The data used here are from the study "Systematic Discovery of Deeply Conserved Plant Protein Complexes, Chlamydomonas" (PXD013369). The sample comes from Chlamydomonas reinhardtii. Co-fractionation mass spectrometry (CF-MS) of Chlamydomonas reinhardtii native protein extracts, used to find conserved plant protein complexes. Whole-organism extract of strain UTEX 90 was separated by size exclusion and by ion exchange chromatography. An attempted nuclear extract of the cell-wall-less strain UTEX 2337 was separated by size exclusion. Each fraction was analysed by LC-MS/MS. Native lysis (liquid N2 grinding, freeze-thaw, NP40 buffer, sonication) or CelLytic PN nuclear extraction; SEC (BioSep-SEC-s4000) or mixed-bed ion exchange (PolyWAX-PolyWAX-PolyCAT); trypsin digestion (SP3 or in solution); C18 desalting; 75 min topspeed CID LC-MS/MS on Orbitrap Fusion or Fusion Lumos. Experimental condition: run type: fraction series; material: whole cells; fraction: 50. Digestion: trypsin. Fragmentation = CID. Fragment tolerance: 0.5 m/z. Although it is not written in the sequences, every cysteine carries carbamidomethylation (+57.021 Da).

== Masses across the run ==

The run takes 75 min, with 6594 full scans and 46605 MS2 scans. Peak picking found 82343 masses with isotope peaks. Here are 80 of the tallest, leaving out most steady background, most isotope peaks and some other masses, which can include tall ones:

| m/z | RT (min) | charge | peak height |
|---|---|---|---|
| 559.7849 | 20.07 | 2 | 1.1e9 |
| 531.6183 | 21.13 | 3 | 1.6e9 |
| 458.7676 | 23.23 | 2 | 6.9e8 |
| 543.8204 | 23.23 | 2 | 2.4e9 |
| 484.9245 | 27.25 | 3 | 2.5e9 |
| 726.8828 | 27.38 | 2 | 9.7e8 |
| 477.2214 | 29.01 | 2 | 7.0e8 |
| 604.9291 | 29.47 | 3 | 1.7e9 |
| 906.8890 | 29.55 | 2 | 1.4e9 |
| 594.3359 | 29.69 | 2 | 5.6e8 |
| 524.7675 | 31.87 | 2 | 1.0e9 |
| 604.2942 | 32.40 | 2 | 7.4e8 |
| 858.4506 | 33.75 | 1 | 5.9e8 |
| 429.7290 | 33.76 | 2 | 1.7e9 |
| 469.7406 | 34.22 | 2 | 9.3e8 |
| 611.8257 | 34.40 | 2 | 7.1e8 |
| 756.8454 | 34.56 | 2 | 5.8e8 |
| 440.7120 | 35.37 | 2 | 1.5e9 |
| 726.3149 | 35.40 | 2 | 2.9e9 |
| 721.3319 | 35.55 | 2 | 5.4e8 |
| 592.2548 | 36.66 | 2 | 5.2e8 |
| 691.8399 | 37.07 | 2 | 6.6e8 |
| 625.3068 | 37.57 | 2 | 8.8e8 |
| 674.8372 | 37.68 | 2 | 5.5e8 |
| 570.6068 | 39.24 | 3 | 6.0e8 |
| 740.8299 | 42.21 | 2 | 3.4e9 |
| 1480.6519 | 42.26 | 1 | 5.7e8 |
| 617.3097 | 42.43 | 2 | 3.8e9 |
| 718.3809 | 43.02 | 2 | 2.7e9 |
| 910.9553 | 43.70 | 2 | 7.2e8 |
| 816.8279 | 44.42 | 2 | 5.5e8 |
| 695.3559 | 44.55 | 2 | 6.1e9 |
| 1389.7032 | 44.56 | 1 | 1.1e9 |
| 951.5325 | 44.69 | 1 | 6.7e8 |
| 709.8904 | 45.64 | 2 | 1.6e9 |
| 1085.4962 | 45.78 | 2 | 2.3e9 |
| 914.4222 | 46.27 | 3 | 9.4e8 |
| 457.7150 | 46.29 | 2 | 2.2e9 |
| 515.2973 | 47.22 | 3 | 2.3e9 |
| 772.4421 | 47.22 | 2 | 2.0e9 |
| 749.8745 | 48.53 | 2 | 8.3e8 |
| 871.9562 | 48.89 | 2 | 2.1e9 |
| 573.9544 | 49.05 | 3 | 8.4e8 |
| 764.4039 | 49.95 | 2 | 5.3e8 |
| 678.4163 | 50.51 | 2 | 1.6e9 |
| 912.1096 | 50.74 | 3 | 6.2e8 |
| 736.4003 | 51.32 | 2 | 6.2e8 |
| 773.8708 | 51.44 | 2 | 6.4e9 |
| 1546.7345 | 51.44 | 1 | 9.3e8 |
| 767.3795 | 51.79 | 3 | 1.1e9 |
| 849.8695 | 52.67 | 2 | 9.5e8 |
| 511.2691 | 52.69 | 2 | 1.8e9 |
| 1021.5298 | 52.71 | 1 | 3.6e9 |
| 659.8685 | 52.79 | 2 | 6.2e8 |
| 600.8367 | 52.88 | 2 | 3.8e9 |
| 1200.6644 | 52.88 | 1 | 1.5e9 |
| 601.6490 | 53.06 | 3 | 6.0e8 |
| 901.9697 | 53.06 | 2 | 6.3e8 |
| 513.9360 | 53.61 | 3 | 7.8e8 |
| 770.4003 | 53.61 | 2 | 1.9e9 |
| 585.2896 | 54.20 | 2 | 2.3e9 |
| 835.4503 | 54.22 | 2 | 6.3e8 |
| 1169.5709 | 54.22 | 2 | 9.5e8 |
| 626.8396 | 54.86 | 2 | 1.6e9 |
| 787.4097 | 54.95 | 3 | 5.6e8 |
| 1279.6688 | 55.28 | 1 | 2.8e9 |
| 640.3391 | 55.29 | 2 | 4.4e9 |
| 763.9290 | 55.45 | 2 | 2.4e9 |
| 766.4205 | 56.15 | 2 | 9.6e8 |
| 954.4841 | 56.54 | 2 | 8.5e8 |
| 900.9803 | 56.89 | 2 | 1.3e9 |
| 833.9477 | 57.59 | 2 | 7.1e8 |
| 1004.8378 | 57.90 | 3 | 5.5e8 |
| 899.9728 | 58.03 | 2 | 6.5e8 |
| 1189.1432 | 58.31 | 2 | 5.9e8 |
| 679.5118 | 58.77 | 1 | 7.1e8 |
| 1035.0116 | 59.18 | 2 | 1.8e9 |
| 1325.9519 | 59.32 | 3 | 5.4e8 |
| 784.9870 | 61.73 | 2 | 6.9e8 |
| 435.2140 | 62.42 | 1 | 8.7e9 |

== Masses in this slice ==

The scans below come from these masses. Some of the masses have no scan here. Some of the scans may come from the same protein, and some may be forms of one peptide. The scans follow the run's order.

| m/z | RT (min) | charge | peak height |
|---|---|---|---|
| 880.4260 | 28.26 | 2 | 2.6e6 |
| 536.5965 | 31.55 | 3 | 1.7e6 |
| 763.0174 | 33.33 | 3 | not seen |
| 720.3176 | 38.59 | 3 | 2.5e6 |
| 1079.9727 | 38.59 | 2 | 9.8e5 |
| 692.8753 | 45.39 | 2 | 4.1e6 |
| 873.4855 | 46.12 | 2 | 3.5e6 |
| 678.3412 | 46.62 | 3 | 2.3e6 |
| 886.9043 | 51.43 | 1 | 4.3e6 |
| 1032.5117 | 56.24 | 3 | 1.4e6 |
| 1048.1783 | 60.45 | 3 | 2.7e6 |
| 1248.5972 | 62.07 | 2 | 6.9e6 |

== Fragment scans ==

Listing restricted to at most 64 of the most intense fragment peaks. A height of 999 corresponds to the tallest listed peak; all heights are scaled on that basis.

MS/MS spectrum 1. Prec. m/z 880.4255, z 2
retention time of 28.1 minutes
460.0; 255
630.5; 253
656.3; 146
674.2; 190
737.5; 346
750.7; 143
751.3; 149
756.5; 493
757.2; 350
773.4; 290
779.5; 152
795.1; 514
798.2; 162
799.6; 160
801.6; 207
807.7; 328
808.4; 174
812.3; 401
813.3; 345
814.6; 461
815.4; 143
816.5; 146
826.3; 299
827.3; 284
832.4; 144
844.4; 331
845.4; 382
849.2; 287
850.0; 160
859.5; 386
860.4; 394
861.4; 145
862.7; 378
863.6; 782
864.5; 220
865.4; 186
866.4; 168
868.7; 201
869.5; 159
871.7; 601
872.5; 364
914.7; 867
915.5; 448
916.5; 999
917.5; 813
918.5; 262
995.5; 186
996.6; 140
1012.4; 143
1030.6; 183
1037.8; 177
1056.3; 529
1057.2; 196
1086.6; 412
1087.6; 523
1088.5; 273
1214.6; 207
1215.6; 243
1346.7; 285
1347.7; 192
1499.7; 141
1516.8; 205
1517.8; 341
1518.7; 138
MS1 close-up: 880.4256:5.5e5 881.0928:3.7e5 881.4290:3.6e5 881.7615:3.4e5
Explained peaks:
656.3  b8-H2O
674.2  b8
737.5  y17++
801.6  y18++
826.3  b10-H2O
844.4  b10
859.5  y9
871.7  prec-H2O++
916.5  y10
1012.4  y11-NH3
1086.6  y12
1214.6  y14
1346.7  b16
1347.7  b16 13C
1499.7  b18-NH3
1516.8  b18
Putative IDs:
1) ASQSGDGAGLGPSSSSGLPK (good)
From: Oxysterol binding protein (CHLRE_16g670050v5, A0A2K3CUA5)

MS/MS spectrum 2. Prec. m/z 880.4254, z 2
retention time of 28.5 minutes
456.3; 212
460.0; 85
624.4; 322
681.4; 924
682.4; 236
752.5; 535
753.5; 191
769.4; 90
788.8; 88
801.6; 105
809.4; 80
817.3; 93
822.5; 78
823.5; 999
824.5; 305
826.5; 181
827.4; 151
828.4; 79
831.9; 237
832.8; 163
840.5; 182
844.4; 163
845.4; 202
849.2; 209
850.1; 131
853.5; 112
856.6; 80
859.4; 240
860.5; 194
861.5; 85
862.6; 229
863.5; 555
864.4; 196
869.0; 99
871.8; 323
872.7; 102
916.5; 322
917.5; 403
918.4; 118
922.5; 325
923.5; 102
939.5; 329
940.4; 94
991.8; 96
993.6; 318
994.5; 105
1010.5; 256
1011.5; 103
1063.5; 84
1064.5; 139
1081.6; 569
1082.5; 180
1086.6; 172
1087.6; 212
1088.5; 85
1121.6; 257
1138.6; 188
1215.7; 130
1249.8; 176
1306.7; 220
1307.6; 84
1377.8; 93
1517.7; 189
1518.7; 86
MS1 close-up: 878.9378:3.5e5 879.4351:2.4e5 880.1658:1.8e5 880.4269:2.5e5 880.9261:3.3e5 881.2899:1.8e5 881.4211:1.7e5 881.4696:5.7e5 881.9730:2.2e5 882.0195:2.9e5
The same precursor as scan 1 and at about the same time. The peaks in common include scan 1's b10, y9, y10, y12 and y18++.
Explained peaks:
801.6  y18++
826.5  b10-H2O
844.4  b10
859.4  y9
871.8  prec-H2O++
916.5  y10
1086.6  y12
Putative IDs:
1) ASQSGDGAGLGPSSSSGLPK (good)
From: Oxysterol binding protein (CHLRE_16g670050v5, A0A2K3CUA5)

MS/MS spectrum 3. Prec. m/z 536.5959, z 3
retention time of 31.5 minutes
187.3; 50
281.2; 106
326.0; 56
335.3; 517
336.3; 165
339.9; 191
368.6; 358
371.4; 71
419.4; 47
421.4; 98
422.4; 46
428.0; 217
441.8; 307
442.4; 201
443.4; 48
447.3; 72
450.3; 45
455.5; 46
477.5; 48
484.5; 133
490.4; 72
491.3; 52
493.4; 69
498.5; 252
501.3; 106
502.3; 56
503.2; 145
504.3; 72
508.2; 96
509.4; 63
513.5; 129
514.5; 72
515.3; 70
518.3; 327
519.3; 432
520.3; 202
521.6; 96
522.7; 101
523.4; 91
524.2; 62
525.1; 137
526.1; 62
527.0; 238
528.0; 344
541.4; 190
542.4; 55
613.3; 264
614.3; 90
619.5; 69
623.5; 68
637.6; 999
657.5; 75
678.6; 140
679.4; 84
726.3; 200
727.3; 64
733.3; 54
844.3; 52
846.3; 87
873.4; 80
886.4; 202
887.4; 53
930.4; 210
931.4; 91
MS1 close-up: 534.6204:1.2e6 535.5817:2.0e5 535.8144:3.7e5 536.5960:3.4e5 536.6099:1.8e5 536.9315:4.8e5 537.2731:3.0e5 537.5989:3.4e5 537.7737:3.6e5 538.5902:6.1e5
Explained peaks:
335.3  y2
339.9  b6++
368.6  b7++
371.4  b3
441.8  b8++
450.3  y3
498.5  b9++
523.4  b5-H2O
541.4  b5
542.4  b5 13C
613.3  y4
614.3  y4 13C
619.5  y10++
637.6  b11++
678.6  b6
726.3  y5
727.3  y5 13C
873.4  y6
930.4  y7
931.4  y7 13C
Putative IDs:
1) RVDAVHGFIYDCR (firm)
From: Oxysterol binding protein (CHLRE_16g670050v5, A0A2K3CUA5)

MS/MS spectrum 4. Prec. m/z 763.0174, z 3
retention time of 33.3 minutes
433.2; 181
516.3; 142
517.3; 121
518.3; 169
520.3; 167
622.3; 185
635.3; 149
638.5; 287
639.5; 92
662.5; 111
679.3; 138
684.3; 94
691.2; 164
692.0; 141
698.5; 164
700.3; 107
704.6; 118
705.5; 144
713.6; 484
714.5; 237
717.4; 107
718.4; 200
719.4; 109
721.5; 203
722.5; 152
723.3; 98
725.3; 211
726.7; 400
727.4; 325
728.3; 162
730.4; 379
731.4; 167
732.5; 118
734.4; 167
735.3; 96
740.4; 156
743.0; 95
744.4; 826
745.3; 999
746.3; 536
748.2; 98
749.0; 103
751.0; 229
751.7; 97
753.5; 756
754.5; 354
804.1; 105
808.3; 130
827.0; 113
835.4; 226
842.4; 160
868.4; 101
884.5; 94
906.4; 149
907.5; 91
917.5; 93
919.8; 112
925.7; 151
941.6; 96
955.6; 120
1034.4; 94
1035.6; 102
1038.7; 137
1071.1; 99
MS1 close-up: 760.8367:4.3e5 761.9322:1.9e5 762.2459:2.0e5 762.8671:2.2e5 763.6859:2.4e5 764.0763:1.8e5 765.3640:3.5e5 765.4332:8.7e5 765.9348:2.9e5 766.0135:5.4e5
Explained peaks:
520.3  y5
635.3  y6
704.6  y13++
726.7  b13++
753.5  b14-H2O++
827.0  b15++
835.4  y8
884.5  b16++
906.4  y9
907.5  y9 13C
919.8  b17++
925.7  y17++
955.6  b18++
1034.4  y10
1035.6  b19++
1071.1  b20++ or y20-H2O++
Putative IDs:
1) KTHAPMLTDEEQAAEDAACAK (firm)
From: Uncharacterized protein (CHLRE_16g680700v5, A8J3W1)

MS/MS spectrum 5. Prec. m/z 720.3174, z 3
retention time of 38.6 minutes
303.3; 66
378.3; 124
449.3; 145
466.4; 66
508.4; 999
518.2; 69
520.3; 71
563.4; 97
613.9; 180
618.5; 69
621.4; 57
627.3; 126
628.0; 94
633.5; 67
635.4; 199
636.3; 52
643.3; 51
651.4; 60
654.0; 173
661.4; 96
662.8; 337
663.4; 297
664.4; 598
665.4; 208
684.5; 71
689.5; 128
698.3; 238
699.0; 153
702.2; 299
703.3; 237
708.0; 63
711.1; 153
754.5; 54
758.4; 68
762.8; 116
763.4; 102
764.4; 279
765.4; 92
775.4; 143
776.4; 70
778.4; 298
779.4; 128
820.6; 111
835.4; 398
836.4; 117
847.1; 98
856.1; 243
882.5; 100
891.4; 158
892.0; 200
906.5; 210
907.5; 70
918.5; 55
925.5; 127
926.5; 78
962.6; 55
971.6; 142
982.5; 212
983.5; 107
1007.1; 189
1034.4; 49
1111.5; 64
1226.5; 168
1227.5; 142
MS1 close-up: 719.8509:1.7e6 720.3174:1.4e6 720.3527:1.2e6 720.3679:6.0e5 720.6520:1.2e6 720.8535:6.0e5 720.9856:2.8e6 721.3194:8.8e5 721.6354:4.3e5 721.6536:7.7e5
Compared with scan 4, this peptide measures about 128.10 Da lighter. The peaks in common include scan 4's y5, y6, y8, y9, y10 and y17++. Moved by the same mass, divided by the ion's charge: that scan's b13++ to 662.8 (b12++ here), b15++ to 762.8 (b14++ here), b16++ to 820.6 (b15++ here), b17++ to 856.1 (b16++ here), b18++ to 891.4 (b17++ here).
Explained peaks:
378.3  y3
449.3  y4
520.3  y5
563.4  b10++
627.3  b11++
633.5  b6-H2O
635.4  y6
636.3  y6 13C
651.4  b6
654.0  b12-H2O++
662.8  b12++
689.5  b13-H2O++
698.3  b13++
762.8  b14++
764.4  y7
765.4  y7 13C
820.6  b15++
835.4  y8
836.4  y8 13C
847.1  b16-H2O++
856.1  b16++
882.5  b17-H2O++
891.4  b17++
906.5  y9
907.5  y9 13C
925.5  y17++
962.6  b18-H2O++
971.6  b18++
1007.1  b19++
1034.4  y10
Putative IDs:
1) THAPMLTDEEQAAEDAACAK (firm)
From: Uncharacterized protein (CHLRE_16g680700v5, A8J3W1)

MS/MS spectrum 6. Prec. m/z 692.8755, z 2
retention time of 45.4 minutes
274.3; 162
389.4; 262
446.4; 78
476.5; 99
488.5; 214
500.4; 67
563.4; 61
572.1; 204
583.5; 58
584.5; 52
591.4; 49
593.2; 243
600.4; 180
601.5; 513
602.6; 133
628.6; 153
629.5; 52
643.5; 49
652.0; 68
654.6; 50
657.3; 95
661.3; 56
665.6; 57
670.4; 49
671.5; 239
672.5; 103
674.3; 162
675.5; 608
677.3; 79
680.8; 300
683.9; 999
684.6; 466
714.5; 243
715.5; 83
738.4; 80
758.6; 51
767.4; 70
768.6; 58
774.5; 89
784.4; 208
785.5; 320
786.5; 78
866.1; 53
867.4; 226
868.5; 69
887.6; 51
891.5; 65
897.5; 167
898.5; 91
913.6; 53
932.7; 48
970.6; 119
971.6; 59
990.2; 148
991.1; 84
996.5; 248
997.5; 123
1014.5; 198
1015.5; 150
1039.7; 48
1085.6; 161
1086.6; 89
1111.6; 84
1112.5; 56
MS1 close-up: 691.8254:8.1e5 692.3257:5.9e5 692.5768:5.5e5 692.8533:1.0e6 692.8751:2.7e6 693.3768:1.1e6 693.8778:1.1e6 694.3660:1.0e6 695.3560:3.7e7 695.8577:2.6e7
Explained peaks:
274.3  y2
389.4  y3
488.5  y4
593.2  y11++
600.4  b6
601.5  y5
602.6  y5 13C
657.3  y12++
671.5  b7
672.5  b7 13C
683.9  prec-H2O++
714.5  y6
715.5  y6 13C
784.4  b8
785.5  y7
786.5  y7 13C
897.5  b9
898.5  b9 13C
913.6  y8
970.6  y9
971.6  y9 13C
996.5  b10
997.5  b10 13C
1085.6  y10
1086.6  y10 13C
1111.6  b11
1112.5  b11 13C
Putative IDs:
1) AEVDGQAILVDVR (firm)
From: Oxysterol binding protein (CHLRE_16g670050v5, A0A2K3CUA5)

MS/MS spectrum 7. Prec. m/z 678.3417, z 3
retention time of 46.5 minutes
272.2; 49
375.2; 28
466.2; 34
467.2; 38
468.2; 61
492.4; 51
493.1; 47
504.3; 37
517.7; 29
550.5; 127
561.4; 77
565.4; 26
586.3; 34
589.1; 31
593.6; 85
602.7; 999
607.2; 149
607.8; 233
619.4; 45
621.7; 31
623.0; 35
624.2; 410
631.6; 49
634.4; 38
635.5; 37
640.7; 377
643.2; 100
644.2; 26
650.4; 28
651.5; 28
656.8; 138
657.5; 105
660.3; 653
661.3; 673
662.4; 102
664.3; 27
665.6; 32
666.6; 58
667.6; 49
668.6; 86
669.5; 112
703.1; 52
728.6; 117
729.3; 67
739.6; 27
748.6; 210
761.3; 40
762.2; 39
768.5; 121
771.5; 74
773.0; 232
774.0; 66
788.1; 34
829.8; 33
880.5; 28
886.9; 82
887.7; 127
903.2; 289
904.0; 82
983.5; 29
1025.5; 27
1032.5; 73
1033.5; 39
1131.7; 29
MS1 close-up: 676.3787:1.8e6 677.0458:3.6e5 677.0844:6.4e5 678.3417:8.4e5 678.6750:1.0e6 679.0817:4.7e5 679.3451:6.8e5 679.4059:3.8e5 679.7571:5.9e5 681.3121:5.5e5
Explained peaks:
492.4  y9++
561.4  y5
602.7  y16+++
657.5  y6-NH3
668.6  y12++
771.5  y7
886.9  b16++
903.2  y16++
983.5  y9
Putative IDs:
1) EVPDAWRPVPDPLPSDSR (good)
From: Oxysterol binding protein (CHLRE_16g670050v5, A0A2K3CUA5)

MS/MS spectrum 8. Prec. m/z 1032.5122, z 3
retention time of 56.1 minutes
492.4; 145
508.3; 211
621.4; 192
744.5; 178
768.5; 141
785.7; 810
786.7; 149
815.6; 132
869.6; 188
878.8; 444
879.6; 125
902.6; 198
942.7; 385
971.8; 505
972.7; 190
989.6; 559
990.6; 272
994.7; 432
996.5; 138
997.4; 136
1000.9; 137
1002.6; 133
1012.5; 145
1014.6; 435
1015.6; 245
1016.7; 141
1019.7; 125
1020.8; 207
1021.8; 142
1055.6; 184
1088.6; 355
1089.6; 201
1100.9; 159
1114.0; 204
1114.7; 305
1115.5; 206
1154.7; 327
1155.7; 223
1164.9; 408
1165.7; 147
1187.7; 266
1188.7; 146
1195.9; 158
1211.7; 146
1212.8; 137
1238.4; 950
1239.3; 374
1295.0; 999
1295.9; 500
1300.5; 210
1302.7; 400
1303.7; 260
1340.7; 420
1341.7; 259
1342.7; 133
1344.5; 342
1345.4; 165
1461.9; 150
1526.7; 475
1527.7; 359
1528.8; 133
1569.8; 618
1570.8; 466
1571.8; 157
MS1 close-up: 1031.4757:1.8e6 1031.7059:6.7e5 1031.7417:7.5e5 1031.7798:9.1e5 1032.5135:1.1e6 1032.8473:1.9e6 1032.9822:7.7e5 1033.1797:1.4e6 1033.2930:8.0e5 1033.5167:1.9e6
Explained peaks:
492.4  y4
508.3  b5
621.4  b6
744.5  y6
768.5  b7
785.7  y15++
815.6  y7
869.6  b8 or y16-H2O++
878.8  y16++
902.6  y8
971.8  y18++
989.6  y9
990.6  y9 13C
1055.6  b10
1088.6  y10
1089.6  y10 13C
1114.0  y21++
1154.7  b11
1155.7  b11 13C
1164.9  y22++
1187.7  y11
1188.7  y11 13C
1211.7  b12
1212.8  b12 13C
1238.4  y23++
1295.0  y24++
1302.7  y12
1303.7  y12 13C
1340.7  b13
1341.7  b13 13C
1344.5  y25++
1526.7  b14
1527.7  b14 13C
1569.8  y15
1570.8  y15 13C
Putative IDs:
1) DGVHVIFTGEVGEWPGIDVVSSAHDAFVR (firm)
From: Uncharacterized protein (CHLRE_16g680700v5, A8J3W1)

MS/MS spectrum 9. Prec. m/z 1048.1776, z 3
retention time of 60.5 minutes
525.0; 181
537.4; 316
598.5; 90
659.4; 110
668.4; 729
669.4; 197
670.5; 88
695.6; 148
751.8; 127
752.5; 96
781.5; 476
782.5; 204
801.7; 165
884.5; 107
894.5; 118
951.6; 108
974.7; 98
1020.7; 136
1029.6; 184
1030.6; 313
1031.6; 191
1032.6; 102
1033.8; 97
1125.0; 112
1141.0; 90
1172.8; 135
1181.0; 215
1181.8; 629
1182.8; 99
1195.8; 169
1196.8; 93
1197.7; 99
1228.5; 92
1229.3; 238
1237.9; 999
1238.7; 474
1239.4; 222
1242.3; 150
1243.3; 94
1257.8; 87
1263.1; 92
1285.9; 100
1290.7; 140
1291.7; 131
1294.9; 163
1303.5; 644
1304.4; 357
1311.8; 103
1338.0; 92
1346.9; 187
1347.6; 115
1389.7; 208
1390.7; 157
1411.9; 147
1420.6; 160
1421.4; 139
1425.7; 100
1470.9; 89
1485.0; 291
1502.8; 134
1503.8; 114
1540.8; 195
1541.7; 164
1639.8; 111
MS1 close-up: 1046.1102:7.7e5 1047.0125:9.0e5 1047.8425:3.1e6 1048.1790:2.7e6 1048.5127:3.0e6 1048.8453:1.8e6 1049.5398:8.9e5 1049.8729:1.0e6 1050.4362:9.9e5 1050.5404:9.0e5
Explained peaks:
537.4  y4
598.5  y10++
659.4  b6
668.4  y5
669.4  y5 13C
695.6  b13++
751.8  b14++
781.5  y6
782.5  y6 13C
801.7  b15++
884.5  b9
894.5  y7
951.6  y8
1029.6  b10-H2O
1030.6  y9-H2O
1181.0  b22++
1195.8  y10
1196.8  y10 13C
1237.9  b23++
1242.3  y22++
1285.9  y23++
1290.7  b12
1291.7  b12 13C
1303.5  b24++
1338.0  b25-H2O++
1346.9  b25++
1389.7  b13
1390.7  b13 13C
1425.7  y12
1502.8  b14 or y27++
1540.8  y13
1541.7  y13 13C
1639.8  y14
Putative IDs:
1) HTVAYSPGAYGWVIVDDDFPGLIMSFQR picked at isotope +1 (firm)
From: Uncharacterized protein (CHLRE_16g680700v5, A8J3W1)

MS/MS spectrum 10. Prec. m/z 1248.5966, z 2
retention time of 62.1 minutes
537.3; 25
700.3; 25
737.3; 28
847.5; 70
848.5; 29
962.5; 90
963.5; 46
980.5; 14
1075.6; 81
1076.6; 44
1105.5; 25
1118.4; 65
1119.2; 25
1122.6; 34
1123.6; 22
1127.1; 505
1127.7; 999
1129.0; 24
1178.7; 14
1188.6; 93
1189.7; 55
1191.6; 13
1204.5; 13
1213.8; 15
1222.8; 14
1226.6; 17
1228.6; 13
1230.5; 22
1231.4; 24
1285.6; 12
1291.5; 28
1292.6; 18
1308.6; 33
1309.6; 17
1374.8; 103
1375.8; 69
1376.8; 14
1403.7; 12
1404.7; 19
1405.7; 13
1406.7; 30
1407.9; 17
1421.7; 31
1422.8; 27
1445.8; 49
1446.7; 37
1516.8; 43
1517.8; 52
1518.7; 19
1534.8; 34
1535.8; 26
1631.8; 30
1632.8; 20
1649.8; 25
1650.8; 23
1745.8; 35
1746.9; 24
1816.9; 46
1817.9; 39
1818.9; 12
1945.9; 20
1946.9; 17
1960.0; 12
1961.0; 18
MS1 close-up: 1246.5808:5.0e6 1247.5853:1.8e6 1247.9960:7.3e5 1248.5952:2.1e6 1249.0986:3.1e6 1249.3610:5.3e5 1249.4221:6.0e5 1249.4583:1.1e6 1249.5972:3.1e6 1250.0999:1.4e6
Explained peaks:
537.3  y5
700.3  y6
962.5  y8 or b9-H2O
980.5  b9
1075.6  y9
1076.6  y9 13C
1105.5  b11-NH3
1122.6  b11
1123.6  b11 13C
1127.1  y20++
1188.6  y10
1189.7  y10 13C
1291.5  b12-NH3
1292.6  b12-NH3 13C
1308.6  b12
1309.6  b12 13C
1374.8  y11
1375.8  y11 13C
1403.7  b13-H2O
1404.7  b13-NH3
1405.7  b13-NH3 13C
1421.7  b13
1422.8  b13 13C
1445.8  y12
1446.7  y12 13C
1517.8  b14-NH3
1518.7  b14-NH3 13C
1534.8  b14
1535.8  b14 13C
1649.8  b15
1650.8  b15 13C
1745.8  y15
1746.9  y15 13C
1816.9  y16
1817.9  y16 13C
1945.9  y17
1946.9  y17 13C
1960.0  b17
1961.0  b17 13C
Putative IDs:
1) NEPPLEANDAAWLLDFYGTFGR (firm)
From: Uncharacterized protein (CHLRE_16g680700v5, A8J3W1)

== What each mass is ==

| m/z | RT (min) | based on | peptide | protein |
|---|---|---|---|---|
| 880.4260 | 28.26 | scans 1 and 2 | ASQSGDGAGLGPSSSSGLPK | Oxysterol binding protein (A0A2K3CUA5) |
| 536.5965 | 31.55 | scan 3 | RVDAVHGFIYDCR | Oxysterol binding protein (A0A2K3CUA5) |
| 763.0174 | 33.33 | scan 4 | KTHAPMLTDEEQAAEDAACAK | Uncharacterized protein (A8J3W1) |
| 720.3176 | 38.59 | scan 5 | THAPMLTDEEQAAEDAACAK | Uncharacterized protein (A8J3W1) |
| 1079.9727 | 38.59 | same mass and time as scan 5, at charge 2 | THAPMLTDEEQAAEDAACAK | Uncharacterized protein (A8J3W1) |
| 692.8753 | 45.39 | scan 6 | AEVDGQAILVDVR | Oxysterol binding protein (A0A2K3CUA5) |
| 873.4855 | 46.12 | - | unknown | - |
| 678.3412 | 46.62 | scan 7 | EVPDAWRPVPDPLPSDSR | Oxysterol binding protein (A0A2K3CUA5) |
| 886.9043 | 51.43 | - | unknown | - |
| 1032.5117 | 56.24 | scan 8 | DGVHVIFTGEVGEWPGIDVVSSAHDAFVR | Uncharacterized protein (A8J3W1) |
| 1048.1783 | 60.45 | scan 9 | HTVAYSPGAYGWVIVDDDFPGLIMSFQR picked at isotope +1 | Uncharacterized protein (A8J3W1) |
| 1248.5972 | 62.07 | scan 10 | NEPPLEANDAAWLLDFYGTFGR | Uncharacterized protein (A8J3W1) |

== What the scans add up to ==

- Scans 1, 2, 3, 6 and 7: 4 peptides of Oxysterol binding protein (CHLRE_16g670050v5, A0A2K3CUA5). These scans cover residues 242-254, 276-288, 432-451 and 528-545 of its 593 residues.
- Scans 4, 5, 8, 9 and 10: 5 peptides of Uncharacterized protein (CHLRE_16g680700v5, A8J3W1). These scans cover residues 28-48, 87-137 and 222-249 of its 288 residues.